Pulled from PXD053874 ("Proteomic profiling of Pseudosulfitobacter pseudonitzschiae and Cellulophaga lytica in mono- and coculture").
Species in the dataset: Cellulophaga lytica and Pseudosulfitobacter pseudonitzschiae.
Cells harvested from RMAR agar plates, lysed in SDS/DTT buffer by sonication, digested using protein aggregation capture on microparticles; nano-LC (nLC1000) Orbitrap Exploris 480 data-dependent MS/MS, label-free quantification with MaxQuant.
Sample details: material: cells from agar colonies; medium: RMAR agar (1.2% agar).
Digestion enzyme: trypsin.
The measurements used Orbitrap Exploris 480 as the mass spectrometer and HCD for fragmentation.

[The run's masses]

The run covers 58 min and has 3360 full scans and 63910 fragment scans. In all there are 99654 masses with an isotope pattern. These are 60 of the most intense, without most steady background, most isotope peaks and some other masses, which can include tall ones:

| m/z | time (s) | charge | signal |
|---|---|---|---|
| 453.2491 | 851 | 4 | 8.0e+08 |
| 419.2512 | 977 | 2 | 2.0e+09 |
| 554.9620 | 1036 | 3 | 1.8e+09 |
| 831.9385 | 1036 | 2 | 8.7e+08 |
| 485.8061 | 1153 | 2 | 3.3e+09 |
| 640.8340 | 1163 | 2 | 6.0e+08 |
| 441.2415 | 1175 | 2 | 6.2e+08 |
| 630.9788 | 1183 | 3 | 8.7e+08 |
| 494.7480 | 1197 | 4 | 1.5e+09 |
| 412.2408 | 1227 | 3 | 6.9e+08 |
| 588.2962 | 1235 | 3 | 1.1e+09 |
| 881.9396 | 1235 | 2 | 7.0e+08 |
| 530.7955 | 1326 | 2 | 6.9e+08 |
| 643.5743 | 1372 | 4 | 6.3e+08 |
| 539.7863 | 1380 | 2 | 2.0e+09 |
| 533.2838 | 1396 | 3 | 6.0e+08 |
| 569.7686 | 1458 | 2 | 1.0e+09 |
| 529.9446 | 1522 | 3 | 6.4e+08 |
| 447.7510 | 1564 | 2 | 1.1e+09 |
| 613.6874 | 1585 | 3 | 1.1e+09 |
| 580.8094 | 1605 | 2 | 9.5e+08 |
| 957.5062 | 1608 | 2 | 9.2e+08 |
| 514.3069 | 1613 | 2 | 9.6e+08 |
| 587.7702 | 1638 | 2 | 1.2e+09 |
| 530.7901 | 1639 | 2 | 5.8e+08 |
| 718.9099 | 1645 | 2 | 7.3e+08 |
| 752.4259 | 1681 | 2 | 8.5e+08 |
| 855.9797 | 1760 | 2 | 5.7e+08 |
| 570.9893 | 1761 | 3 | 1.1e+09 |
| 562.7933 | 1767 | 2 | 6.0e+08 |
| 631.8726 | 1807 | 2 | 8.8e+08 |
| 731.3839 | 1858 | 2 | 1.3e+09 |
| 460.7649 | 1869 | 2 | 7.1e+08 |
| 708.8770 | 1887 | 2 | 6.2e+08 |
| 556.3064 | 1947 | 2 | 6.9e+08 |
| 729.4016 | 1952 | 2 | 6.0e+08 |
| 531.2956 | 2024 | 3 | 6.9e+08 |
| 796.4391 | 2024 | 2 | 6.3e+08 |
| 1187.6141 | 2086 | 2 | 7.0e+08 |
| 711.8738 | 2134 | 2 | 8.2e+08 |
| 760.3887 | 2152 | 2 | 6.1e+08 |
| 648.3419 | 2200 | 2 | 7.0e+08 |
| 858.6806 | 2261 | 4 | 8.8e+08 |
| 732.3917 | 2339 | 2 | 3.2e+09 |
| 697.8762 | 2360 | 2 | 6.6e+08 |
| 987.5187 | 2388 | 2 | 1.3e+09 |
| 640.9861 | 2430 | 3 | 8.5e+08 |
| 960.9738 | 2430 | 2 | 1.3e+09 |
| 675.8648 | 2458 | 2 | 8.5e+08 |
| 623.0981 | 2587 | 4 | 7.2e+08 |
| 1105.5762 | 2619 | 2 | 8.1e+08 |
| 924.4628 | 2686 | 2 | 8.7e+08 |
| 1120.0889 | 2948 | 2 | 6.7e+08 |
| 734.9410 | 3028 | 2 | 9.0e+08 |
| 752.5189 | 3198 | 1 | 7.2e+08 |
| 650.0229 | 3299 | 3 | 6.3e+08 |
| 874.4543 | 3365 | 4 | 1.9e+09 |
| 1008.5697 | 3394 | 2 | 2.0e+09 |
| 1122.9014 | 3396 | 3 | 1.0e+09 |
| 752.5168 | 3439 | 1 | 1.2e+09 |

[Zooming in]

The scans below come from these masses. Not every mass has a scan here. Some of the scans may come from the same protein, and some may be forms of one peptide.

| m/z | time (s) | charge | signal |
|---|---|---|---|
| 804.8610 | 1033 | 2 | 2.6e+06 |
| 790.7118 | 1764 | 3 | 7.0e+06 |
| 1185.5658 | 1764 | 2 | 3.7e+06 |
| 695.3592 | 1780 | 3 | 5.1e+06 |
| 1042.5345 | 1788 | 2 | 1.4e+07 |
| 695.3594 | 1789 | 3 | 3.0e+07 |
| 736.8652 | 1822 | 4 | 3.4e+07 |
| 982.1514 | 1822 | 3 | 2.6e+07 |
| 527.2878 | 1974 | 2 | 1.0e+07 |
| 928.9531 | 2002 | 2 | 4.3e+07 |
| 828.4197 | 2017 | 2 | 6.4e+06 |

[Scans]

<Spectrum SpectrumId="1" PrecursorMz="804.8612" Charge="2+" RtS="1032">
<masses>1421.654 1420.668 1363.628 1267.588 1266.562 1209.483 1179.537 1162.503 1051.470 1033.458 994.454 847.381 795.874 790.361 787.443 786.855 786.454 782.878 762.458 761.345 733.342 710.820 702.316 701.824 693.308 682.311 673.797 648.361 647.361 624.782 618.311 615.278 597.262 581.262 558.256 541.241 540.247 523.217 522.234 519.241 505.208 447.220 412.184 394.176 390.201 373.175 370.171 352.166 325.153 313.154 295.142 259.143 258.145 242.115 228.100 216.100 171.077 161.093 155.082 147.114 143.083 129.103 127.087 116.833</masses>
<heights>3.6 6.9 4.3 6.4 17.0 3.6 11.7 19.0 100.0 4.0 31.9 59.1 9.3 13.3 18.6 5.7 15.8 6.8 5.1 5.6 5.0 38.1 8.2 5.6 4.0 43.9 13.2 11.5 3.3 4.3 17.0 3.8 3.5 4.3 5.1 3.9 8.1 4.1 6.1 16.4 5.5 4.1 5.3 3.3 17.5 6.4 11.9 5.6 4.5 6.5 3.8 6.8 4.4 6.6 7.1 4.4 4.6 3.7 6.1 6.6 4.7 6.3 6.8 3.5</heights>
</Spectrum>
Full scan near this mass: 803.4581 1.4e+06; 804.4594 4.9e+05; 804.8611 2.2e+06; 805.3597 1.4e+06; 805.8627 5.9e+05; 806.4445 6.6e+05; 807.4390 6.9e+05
Assignments: {"int GP-28": 127.09, "y1-18": 129.10, "y1": 147.11, "int GP": 155.08, "a2": 161.09, "b2-18": 171.08, "int SQ": 216.10, "b3-18": 228.10, "int GPS": 242.12, "y2-18": 258.15, "int PSQ-18": 295.14, "int PSQ": 313.15, "b4-18": 325.15, "int GPSQ": 370.17, "y3-17": 373.18, "y3": 390.20, "b5-18": 412.18, "y4": 519.24, "b6-18": 540.25, "b6": 558.26, "y11-18^2": 581.26, "b7-18": 597.26, "b7": 615.28, "y5": 618.31, "y12-18^2": 624.78, "y13-17^2": 673.80, "y13^2": 682.31, "y14-18^2": 701.82, "y14-17^2": 702.32, "y14^2": 710.82, "y6": 733.34, "y15^2": 761.35, "y7": 790.36, "y8": 847.38, "y9": 994.45, "y10-18": 1033.46, "y10": 1051.47, "y11-17": 1162.50, "y11": 1179.54, "y12": 1266.56, "y13": 1363.63}
Best match: STGPSQGFGGDVENEK (very high, 99%)
Source protein: Glycosyl hydrolase family 32 domain protein (Celly_0406, F0RIB5)

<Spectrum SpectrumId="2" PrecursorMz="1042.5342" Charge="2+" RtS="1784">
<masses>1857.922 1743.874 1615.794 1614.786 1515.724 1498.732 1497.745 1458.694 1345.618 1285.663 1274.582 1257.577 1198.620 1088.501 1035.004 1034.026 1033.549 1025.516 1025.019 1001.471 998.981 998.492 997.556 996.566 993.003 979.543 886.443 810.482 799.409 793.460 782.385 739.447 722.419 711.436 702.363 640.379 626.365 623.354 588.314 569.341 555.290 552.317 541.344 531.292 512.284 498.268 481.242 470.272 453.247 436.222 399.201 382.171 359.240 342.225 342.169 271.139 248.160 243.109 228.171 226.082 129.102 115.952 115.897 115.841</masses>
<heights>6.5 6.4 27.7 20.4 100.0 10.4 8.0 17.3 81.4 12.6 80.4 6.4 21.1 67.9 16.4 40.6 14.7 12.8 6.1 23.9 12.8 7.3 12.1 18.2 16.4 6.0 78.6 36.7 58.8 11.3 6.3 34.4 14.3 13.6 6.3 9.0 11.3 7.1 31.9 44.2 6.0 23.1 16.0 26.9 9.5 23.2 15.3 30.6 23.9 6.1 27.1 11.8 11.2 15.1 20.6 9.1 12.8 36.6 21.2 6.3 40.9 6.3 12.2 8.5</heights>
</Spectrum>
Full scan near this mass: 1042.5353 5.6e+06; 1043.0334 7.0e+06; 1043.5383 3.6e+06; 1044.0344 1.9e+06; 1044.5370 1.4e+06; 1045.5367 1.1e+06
Assignments: {"y1-18": 129.10, "b2": 228.17, "int NQ": 243.11, "y2": 248.16, "int NQVG": 399.20, "b4-17": 453.25, "b4": 470.27, "y4": 531.29, "a5": 541.34, "b5-17": 552.32, "b5": 569.34, "y5": 588.31, "b6": 626.37, "y6": 702.36, "b7-17": 722.42, "b7": 739.45, "y7-17": 782.39, "b8-17": 793.46, "y7": 799.41, "b8": 810.48, "y8": 886.44, "b9-17": 979.54, "y18^2": 993.00, "b9": 996.57, "y9": 1001.47, "prec-17^2": 1034.03, "y10": 1088.50, "b11": 1198.62, "y11": 1274.58, "b12": 1285.66, "y12": 1345.62, "y13": 1458.69, "y14": 1515.72, "y15": 1614.79, "y15 M+1": 1615.79}
Best match: VKNQVGLAWSDSPNGPWTK (very high, 99%)
Source protein: Glycosyl hydrolase family 32 domain protein (Celly_0406, F0RIB5)

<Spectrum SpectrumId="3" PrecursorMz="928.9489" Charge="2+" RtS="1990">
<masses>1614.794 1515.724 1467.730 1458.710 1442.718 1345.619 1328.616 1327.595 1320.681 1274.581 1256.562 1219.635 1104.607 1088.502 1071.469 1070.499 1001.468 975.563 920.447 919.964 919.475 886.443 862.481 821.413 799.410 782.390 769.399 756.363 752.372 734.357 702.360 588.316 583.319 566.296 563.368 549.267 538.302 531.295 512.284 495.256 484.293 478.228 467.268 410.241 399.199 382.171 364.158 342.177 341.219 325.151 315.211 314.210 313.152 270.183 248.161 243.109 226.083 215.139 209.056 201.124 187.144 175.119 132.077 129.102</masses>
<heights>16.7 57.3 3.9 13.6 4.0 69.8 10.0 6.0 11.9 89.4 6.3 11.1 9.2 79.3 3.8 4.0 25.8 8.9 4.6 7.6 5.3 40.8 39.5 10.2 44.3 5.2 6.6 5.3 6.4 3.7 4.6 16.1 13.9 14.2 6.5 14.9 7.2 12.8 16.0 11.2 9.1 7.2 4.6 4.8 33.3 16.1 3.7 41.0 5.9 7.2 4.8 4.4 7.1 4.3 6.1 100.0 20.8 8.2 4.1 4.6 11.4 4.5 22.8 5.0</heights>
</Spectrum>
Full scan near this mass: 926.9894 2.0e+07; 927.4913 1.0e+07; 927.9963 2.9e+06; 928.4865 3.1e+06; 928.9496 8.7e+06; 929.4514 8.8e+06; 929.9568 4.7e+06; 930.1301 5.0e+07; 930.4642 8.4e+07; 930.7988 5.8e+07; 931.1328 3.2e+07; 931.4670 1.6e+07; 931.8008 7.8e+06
Against scan 2, the neutral mass is about 227.17 Da lighter. Shared peaks include that scan's y8, y9, y10, y11, y12, y13, y14 and y15. Shifted by that mass: scan 2's b4 to 243.11 (b2 here), b5 to 342.18 (b3 here), b6 to 399.20 (b4 here), b7 to 512.28 (b5 here), b8 to 583.32 (b6 here).
Assignments: {"y1-18": 129.10, "b2-17": 226.08, "b2": 243.11, "y2": 248.16, "int VGL": 270.18, "b3-17": 325.15, "int VGLA": 341.22, "b3": 342.18, "b4-17": 382.17, "b4": 399.20, "b5-17": 495.26, "b5": 512.28, "y4": 531.30, "b6-17": 566.30, "b6": 583.32, "y5": 588.32, "y6": 702.36, "b7-17": 752.37, "b7": 769.40, "y7-17": 782.39, "y7": 799.41, "y8": 886.44, "y9": 1001.47, "y10-18": 1070.50, "y10-17": 1071.47, "y10": 1088.50, "y11-18": 1256.56, "y11": 1274.58, "y12": 1345.62, "y13": 1458.71, "y14": 1515.72, "y15": 1614.79}
Best match: NQVGLAWSDSPNGPWTK (very high, 99%)
Source protein: Glycosyl hydrolase family 32 domain protein (Celly_0406, F0RIB5)

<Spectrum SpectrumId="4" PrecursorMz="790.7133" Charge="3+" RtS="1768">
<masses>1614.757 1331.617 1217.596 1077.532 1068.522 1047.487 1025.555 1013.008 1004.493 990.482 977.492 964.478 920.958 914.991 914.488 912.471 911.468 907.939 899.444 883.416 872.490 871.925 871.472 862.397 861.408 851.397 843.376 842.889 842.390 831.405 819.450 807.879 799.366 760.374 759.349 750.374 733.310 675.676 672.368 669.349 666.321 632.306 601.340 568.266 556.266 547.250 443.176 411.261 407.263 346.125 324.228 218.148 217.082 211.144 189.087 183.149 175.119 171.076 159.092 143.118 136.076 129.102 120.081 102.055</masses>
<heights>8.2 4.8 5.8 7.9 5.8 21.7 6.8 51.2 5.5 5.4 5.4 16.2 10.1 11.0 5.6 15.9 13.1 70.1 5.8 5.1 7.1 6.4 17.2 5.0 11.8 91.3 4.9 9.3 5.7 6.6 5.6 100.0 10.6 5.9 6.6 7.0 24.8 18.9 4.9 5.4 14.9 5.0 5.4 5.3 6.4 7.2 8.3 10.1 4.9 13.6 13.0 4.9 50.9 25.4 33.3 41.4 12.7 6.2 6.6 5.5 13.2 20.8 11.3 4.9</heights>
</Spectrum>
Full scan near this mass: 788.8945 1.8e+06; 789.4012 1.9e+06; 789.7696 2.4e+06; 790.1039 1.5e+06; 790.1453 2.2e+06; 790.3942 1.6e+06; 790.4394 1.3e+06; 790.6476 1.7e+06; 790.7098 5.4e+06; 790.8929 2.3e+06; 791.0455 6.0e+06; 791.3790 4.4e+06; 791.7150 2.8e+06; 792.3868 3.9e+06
Assignments: {"E immonium": 102.06, "W immonium": 159.09, "y1": 175.12, "int PI-28": 183.15, "a2": 189.09, "int PI": 211.14, "b2": 217.08, "int PIL": 324.23, "b3": 346.13, "int PILS": 411.26, "b4": 443.18, "y4": 547.25, "b5": 556.27, "y11^2": 666.32, "b6": 669.35, "y18^3": 675.68, "y6": 733.31, "y13^2": 759.35, "y14-17^2": 799.37, "y14^2": 807.88, "y15-18^2": 842.39, "y15-17^2": 842.89, "y15^2": 851.40, "y7": 861.41, "y16^2": 907.94, "y17^2": 964.48, "y18-17^2": 1004.49, "y18^2": 1013.01, "y8": 1047.49, "y19-18^2": 1068.52, "y19^2": 1077.53, "y10": 1217.60, "y14": 1614.76}
Best match: SEEPILSPADNGIWKGEEQDR (very high, 99%)
Source protein: Glycosyl hydrolase family 32 domain protein (Celly_0406, F0RIB5)

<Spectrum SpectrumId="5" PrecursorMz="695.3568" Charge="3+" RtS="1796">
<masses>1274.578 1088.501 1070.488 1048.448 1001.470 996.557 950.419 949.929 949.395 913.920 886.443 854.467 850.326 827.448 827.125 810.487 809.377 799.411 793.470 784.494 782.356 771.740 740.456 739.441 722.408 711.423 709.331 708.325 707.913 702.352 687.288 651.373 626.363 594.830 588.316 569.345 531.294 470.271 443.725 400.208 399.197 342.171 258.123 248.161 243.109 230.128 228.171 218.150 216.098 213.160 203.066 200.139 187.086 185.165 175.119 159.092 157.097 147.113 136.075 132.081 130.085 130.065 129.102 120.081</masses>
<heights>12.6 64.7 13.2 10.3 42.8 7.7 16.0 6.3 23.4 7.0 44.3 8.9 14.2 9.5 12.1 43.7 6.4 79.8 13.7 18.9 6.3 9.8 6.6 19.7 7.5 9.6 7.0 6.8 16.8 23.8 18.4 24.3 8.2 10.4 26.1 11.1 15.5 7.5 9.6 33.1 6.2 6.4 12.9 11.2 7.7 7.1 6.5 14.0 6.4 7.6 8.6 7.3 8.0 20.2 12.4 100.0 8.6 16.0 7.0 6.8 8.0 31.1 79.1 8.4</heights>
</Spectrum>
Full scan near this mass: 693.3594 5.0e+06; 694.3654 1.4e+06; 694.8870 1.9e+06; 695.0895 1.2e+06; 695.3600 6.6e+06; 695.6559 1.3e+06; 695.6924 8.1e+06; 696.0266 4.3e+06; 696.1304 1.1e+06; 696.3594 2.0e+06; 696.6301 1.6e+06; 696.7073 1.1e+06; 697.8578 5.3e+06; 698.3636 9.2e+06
Same neutral mass as scan 2, at another charge and at about the same time. Recurring here: scan 2's y4, y5, y6, y7, y8, y9, y10 and y11.
Assignments: {"y1-18": 129.10, "y1-17": 130.09, "y1": 147.11, "int VG": 157.10, "W immonium": 159.09, "int SD": 203.07, "b2": 228.17, "int AW-28": 230.13, "int NQ": 243.11, "y2": 248.16, "int AW": 258.12, "int NQVG": 399.20, "y7^2": 400.21, "y8^2": 443.73, "b4": 470.27, "y4": 531.29, "b5": 569.35, "y5": 588.32, "b6": 626.36, "y6": 702.35, "b7": 739.44, "y7": 799.41, "b8": 810.49, "y8": 886.44, "b9": 996.56, "y9": 1001.47, "y10-18": 1070.49, "y10": 1088.50, "y11": 1274.58}
Best match: VKNQVGLAWSDSPNGPWTK (very high, 99%)
Source protein: Glycosyl hydrolase family 32 domain protein (Celly_0406, F0RIB5)

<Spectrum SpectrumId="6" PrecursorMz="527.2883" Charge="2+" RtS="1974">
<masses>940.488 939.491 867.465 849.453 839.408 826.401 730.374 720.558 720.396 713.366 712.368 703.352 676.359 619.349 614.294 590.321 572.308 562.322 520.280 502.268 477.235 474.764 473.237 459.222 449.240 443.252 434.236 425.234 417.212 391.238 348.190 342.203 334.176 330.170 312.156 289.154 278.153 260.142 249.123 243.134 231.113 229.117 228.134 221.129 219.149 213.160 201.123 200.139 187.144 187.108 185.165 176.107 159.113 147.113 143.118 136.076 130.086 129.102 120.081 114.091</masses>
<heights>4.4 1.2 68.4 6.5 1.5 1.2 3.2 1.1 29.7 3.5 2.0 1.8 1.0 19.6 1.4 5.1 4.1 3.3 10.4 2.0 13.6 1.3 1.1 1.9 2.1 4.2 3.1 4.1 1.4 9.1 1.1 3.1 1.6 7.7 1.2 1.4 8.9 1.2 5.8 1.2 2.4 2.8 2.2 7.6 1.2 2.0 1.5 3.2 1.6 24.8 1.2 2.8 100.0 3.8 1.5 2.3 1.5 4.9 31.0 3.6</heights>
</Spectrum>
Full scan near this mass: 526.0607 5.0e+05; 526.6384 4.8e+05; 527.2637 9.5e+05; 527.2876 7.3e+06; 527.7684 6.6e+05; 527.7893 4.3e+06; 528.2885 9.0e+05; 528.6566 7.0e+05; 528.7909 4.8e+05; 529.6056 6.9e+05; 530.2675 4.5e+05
Assignments: {"F immonium": 120.08, "y1-18": 129.10, "y1-17": 130.09, "y1": 147.11, "a2": 159.11, "b2": 187.11, "int TV": 201.12, "int FT-28": 221.13, "int VE": 229.12, "int FT-18": 231.11, "int EI": 243.13, "int FT": 249.12, "y2-18": 260.14, "y2": 278.15, "b3": 334.18, "int VEI": 342.20, "int VFT": 348.19, "y3": 391.24, "b4-18": 417.21, "y7-18^2": 425.23, "y7^2": 434.24, "int TVEI": 443.25, "y8-18^2": 474.76, "int FTVE": 477.24, "y4-18": 502.27, "y4": 520.28, "y5": 619.35, "y6": 720.40, "y7-18": 849.45, "y7": 867.47}
Best match: SVFTVEIMK (very high, 99%)
Source protein: Glycosyl hydrolase family 32 domain protein (Celly_0406, F0RIB5)

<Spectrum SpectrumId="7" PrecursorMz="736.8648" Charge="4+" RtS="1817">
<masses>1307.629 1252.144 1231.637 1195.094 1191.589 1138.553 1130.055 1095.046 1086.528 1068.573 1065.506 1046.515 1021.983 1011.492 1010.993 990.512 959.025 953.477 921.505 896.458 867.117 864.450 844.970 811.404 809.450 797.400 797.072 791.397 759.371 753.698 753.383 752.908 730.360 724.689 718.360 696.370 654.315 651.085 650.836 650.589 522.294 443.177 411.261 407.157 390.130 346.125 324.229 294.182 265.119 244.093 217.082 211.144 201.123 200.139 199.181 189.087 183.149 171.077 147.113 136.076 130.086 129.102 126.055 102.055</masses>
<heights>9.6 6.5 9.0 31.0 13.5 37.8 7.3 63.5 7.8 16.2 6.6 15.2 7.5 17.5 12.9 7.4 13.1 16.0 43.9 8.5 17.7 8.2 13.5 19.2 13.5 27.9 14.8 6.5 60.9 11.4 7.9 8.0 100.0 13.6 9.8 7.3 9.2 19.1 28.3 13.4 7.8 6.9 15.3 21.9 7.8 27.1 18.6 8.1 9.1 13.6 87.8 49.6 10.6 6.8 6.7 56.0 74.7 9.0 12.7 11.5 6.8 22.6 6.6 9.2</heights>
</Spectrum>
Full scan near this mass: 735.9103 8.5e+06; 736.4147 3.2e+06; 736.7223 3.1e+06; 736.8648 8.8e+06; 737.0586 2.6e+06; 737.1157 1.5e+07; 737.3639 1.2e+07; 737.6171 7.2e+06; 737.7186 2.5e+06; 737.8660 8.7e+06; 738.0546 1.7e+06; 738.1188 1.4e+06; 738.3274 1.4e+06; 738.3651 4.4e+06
Compared with scan 4, the neutral mass is about 574.31 Da heavier. Recurring here: that scan's b2, b3 and b4. Moved by the same mass, divided by the ion's charge: scan 4's y6 to 1307.63 (y11 here), y11^2 to 953.48 (y16^2 here), y13^2 to 1046.52 (y18^2 here), y14^2 to 1095.05 (y19^2 here), y15^2 to 1138.55 (y20^2 here).
Assignments: {"E immonium": 102.06, "y1-18": 129.10, "y1-17": 130.09, "y1": 147.11, "int PI-28": 183.15, "a2": 189.09, "int LS": 201.12, "int PI": 211.14, "b2": 217.08, "int QD": 244.09, "int PIL": 324.23, "b3": 346.13, "int PILS": 411.26, "b4": 443.18, "y23^4": 650.59, "y23^4 M+1": 650.84, "y23^4 M+2": 651.09, "y11^2": 654.32, "y12^2": 718.36, "y19^3": 730.36, "y20^3": 759.37, "y21^3": 797.07, "y21^3 M+1": 797.40, "y13^2": 811.40, "y7": 864.45, "y23^3": 867.12, "y15^2": 896.46, "y16^2": 953.48, "y17^2": 1010.99, "y17^2 M+1": 1011.49, "y18^2": 1046.52, "y19-17^2": 1086.53, "y19^2": 1095.05, "y20^2": 1138.55, "y21^2": 1195.09, "y11": 1307.63}
Best match: SEEPILSPADNGIWKGEEQDRFAVEK (very high, 99%)
Source protein: Glycosyl hydrolase family 32 domain protein (Celly_0406, F0RIB5)

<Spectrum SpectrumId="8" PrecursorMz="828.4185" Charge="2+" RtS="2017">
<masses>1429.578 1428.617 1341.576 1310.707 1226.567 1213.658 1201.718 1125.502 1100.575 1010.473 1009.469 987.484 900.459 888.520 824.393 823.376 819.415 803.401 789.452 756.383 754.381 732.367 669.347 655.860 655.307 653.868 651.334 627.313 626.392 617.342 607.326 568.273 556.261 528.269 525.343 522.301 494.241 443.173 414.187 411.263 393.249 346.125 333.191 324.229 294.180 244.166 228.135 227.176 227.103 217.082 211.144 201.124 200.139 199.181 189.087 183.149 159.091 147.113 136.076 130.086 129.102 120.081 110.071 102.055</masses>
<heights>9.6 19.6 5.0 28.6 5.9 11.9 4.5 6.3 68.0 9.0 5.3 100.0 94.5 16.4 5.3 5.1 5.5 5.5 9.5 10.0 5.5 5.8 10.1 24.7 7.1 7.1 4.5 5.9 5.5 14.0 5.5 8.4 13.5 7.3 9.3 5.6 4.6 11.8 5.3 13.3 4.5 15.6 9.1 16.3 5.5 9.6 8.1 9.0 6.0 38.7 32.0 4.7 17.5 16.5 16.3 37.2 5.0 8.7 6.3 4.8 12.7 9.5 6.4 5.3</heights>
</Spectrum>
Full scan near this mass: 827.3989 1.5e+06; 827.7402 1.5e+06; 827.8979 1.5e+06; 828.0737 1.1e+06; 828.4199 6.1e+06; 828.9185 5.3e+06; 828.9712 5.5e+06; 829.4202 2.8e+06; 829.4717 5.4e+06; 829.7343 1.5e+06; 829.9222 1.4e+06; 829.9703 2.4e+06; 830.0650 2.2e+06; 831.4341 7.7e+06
Against scan 4, this peptide measures about 714.30 Da lighter. The peaks in common include that scan's b2, b3, b4, b5 and b6. Moved by the same mass, divided by the ion's charge: scan 4's y7 to 147.11 (y1 here), y8 to 333.19 (y2 here), y14 to 900.46 (y8 here), y17^2 to 607.33 (y11^2 here), y18^2 to 655.86 (y12^2 here).
Assignments: {"E immonium": 102.06, "y1-18": 129.10, "y1-17": 130.09, "y1": 147.11, "W immonium": 159.09, "int PI-28": 183.15, "a2": 189.09, "int IL-28": 199.18, "int LS": 201.12, "int PI": 211.14, "b2": 217.08, "int EP": 227.10, "int IL": 227.18, "int PIL": 324.23, "y2": 333.19, "b3": 346.13, "int PILS": 411.26, "b4": 443.17, "a5": 528.27, "b5": 556.26, "int PADNGI": 568.27, "y11^2": 607.33, "y5": 617.34, "b6-18": 651.33, "y12^2": 655.86, "b6": 669.35, "y6": 732.37, "b7": 756.38, "y7": 803.40, "prec-18^2": 819.42, "y8": 900.46, "y9": 987.48, "y10": 1100.58, "y11": 1213.66, "y12": 1310.71}
Best match: SEEPILSPADNGIWK (very high, 99%)
Source protein: Glycosyl hydrolase family 32 domain protein (Celly_0406, F0RIB5)
Apparently also in the isolation window: NINNTLVVYTPALPK [z=2] - b2 228.14, y2 244.17, y5 525.34, y7 789.45, y8 888.52, y11 1201.72

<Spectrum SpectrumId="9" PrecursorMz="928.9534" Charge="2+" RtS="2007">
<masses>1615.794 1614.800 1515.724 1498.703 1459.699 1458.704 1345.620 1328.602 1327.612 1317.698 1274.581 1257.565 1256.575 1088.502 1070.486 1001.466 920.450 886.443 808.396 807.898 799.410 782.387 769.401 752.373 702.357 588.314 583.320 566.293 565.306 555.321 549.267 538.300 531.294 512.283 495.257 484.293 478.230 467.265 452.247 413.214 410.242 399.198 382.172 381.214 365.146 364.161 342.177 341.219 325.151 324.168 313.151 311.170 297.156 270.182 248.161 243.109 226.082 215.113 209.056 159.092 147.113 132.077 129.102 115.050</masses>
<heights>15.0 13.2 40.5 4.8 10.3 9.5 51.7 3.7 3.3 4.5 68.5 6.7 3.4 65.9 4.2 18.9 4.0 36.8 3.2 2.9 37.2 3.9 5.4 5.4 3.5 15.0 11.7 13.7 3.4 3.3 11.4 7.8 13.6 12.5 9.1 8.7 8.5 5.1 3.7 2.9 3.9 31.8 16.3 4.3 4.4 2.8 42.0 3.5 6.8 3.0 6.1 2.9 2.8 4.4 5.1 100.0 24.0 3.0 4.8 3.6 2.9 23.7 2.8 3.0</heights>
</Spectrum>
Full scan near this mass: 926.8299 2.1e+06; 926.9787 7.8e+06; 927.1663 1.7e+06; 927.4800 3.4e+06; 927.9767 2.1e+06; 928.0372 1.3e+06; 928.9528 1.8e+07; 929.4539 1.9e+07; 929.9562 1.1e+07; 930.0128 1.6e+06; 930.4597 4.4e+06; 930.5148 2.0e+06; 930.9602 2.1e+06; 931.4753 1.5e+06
The same precursor as scan 3 and at about the same time. Shared peaks include scan 3's y8, y9, y10, y11, y12, y13, y14 and y15.
Assignments: {"y1-18": 129.10, "y1": 147.11, "W immonium": 159.09, "a2": 215.11, "b2-17": 226.08, "b2": 243.11, "y2": 248.16, "int VGL": 270.18, "b3-18": 324.17, "b3-17": 325.15, "int VGLA": 341.22, "b3": 342.18, "b4-17": 382.17, "b4": 399.20, "b5-17": 495.26, "b5": 512.28, "y4": 531.29, "a6": 555.32, "b6-18": 565.31, "b6-17": 566.29, "b6": 583.32, "y5": 588.31, "y6": 702.36, "b7-17": 752.37, "b7": 769.40, "y7-17": 782.39, "y7": 799.41, "y15^2": 807.90, "y15^2 M+1": 808.40, "y8": 886.44, "y9": 1001.47, "y10-18": 1070.49, "y10": 1088.50, "y11-18": 1256.58, "y11-17": 1257.57, "y11": 1274.58, "y12-18": 1327.61, "y12-17": 1328.60, "y12": 1345.62, "y13": 1458.70, "y13 M+1": 1459.70, "y14-17": 1498.70, "y14": 1515.72, "y15": 1614.80, "y15 M+1": 1615.79}
Best match: NQVGLAWSDSPNGPWTK (very high, 99%)
Source protein: Glycosyl hydrolase family 32 domain protein (Celly_0406, F0RIB5)

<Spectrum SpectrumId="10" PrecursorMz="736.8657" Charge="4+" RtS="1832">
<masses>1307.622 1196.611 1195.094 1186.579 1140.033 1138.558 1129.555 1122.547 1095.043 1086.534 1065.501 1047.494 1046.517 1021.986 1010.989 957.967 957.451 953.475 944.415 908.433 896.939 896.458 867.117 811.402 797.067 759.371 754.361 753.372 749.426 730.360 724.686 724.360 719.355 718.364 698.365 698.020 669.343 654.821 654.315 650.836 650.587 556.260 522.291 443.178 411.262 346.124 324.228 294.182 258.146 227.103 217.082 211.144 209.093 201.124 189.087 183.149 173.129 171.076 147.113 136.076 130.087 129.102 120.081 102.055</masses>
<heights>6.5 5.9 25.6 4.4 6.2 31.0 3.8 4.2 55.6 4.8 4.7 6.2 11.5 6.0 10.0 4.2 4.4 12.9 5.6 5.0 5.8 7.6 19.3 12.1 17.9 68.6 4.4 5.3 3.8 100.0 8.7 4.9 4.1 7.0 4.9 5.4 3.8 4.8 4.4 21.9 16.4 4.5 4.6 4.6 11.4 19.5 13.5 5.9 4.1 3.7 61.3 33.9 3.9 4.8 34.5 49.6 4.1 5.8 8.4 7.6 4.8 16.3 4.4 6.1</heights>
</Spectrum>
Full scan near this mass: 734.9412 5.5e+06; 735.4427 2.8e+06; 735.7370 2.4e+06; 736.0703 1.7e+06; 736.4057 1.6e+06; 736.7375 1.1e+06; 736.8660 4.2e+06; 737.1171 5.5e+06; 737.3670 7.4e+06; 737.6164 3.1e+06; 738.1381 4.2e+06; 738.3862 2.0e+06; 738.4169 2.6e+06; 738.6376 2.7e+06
The same precursor as scan 7 and at about the same time. The peaks in common include that scan's y19^2, y19^3, y20^2, y20^3, y21^2, y21^3, y23^3 and y23^4.
Assignments: {"E immonium": 102.06, "F immonium": 120.08, "y1-18": 129.10, "y1-17": 130.09, "y1": 147.11, "int LS-28": 173.13, "int PI-28": 183.15, "a2": 189.09, "int LS": 201.12, "int EP-18": 209.09, "int PI": 211.14, "b2": 217.08, "int EP": 227.10, "y2-18": 258.15, "int PIL": 324.23, "b3": 346.12, "int PILS": 411.26, "b4": 443.18, "b5": 556.26, "y23^4": 650.59, "y23^4 M+1": 650.84, "y11^2": 654.32, "y11^2 M+1": 654.82, "b6": 669.34, "y18^3": 698.02, "y12^2": 718.36, "y19^3": 730.36, "y6": 749.43, "y20^3": 759.37, "y21^3": 797.07, "y13^2": 811.40, "y23^3": 867.12, "y15^2": 896.46, "y16^2": 953.48, "y17^2": 1010.99, "y18^2": 1046.52, "y19-17^2": 1086.53, "y19^2": 1095.04, "y20-18^2": 1129.56, "y20^2": 1138.56, "y21-17^2": 1186.58, "y21^2": 1195.09, "y11": 1307.62}
Best match: SEEPILSPADNGIWKGEEQDRFAVEK (very high, 99%)
Source protein: Glycosyl hydrolase family 32 domain protein (Celly_0406, F0RIB5)

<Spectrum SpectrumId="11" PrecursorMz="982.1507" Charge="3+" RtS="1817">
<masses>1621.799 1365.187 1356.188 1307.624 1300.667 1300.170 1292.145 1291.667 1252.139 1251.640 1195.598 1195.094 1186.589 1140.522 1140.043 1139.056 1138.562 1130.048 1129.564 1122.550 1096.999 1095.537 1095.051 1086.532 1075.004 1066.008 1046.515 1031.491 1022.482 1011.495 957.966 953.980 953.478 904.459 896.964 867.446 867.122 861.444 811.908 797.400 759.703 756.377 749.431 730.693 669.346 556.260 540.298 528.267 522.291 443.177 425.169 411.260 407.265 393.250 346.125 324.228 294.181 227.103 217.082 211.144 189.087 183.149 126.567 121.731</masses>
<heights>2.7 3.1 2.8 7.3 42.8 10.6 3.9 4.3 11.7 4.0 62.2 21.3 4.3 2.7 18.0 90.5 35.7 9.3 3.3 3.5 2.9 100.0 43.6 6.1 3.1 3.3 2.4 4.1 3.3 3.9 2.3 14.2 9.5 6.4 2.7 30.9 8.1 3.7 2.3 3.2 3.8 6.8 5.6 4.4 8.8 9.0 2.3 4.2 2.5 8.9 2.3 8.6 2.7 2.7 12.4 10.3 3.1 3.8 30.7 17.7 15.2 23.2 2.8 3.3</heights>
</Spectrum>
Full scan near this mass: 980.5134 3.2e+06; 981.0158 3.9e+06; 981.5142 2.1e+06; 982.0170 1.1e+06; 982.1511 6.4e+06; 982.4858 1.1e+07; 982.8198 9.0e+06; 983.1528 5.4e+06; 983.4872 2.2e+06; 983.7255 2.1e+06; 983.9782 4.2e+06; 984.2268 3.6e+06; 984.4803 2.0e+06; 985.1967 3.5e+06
Same neutral mass as scan 7, in a different charge state and at about the same time. The peaks in common include scan 7's b2, b3, b4, y11, y16^2, y18^2, y20^2 and y21^2.
Assignments: {"a2": 189.09, "b2": 217.08, "int PIL": 324.23, "b3": 346.13, "int PILS": 411.26, "b4-18": 425.17, "b4": 443.18, "a5": 528.27, "b5": 556.26, "b6": 669.35, "y6": 749.43, "b7": 756.38, "y16^2": 953.48, "y16^2 M+1": 953.98, "y18^2": 1046.52, "y19-17^2": 1086.53, "y20-17^2": 1130.05, "y20^2": 1138.56, "y20^2 M+1": 1139.06, "y21-17^2": 1186.59, "y21^2": 1195.09, "y22^2": 1251.64, "y23^2": 1300.17, "y11": 1307.62, "y13": 1621.80}
Best match: SEEPILSPADNGIWKGEEQDRFAVEK (high, 90%)
Source protein: Glycosyl hydrolase family 32 domain protein (Celly_0406, F0RIB5)

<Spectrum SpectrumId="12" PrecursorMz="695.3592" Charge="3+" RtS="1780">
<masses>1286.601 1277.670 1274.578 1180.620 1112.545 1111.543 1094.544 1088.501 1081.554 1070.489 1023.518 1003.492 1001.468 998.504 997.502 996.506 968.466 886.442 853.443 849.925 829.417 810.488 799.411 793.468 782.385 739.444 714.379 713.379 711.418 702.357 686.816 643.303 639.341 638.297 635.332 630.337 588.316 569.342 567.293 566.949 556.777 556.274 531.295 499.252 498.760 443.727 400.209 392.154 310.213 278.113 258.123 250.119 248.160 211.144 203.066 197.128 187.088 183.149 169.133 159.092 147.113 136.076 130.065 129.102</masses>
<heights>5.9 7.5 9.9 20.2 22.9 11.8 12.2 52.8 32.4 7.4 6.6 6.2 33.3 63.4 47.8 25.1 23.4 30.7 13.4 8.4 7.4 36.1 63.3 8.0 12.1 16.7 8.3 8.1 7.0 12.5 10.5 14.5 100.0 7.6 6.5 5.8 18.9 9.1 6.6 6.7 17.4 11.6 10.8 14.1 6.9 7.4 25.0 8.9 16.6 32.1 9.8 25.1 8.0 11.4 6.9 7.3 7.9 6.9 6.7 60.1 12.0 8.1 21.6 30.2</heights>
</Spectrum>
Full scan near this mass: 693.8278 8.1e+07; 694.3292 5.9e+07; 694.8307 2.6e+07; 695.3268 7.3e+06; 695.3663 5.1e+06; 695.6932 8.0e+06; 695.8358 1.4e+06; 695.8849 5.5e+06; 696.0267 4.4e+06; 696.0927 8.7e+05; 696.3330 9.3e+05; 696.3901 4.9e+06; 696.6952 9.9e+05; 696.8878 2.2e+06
Same neutral mass as scan 2, at another charge and at about the same time. Recurring here: that scan's y4, y5, y6, y7, y8, y9, y10 and y11.
Assignments: {"y1-18": 129.10, "y1": 147.11, "W immonium": 159.09, "b2-17": 211.14, "y2": 248.16, "y7^2": 400.21, "y8^2": 443.73, "y4": 531.30, "b5": 569.34, "y5": 588.32, "y6": 702.36, "b7": 739.44, "y7-17": 782.39, "b8-17": 793.47, "y7": 799.41, "b8": 810.49, "y8": 886.44, "y9": 1001.47, "y10-18": 1070.49, "y10": 1088.50, "b11-18": 1180.62, "y11": 1274.58}
Best match: VKNQVGLAWSDSPNGPWTK (very high, 99%)
Source protein: Glycosyl hydrolase family 32 domain protein (Celly_0406, F0RIB5)

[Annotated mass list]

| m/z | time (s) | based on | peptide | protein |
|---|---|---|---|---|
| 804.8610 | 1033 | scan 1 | STGPSQGFGGDVENEK | Glycosyl hydrolase family 32 domain protein (F0RIB5) |
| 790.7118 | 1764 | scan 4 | SEEPILSPADNGIWKGEEQDR | Glycosyl hydrolase family 32 domain protein (F0RIB5) |
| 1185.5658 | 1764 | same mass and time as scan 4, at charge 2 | SEEPILSPADNGIWKGEEQDR | Glycosyl hydrolase family 32 domain protein (F0RIB5) |
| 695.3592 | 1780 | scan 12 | VKNQVGLAWSDSPNGPWTK | Glycosyl hydrolase family 32 domain protein (F0RIB5) |
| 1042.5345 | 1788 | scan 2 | VKNQVGLAWSDSPNGPWTK | Glycosyl hydrolase family 32 domain protein (F0RIB5) |
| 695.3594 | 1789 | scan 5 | VKNQVGLAWSDSPNGPWTK | Glycosyl hydrolase family 32 domain protein (F0RIB5) |
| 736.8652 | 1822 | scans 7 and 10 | SEEPILSPADNGIWKGEEQDRFAVEK | Glycosyl hydrolase family 32 domain protein (F0RIB5) |
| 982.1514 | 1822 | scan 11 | SEEPILSPADNGIWKGEEQDRFAVEK | Glycosyl hydrolase family 32 domain protein (F0RIB5) |
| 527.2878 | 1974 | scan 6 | SVFTVEIMK | Glycosyl hydrolase family 32 domain protein (F0RIB5) |
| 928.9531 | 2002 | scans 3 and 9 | NQVGLAWSDSPNGPWTK | Glycosyl hydrolase family 32 domain protein (F0RIB5) |
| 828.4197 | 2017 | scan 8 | SEEPILSPADNGIWK | Glycosyl hydrolase family 32 domain protein (F0RIB5) |

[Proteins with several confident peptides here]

- Scans 1, 2, 3, 4, 5, 6, 7, 8, 9, 10, 11 and 12: 7 peptides of Glycosyl hydrolase family 32 domain protein (Celly_0406, F0RIB5). These scans cover residues 115-130, 169-177 and 197-241 of its 408 residues.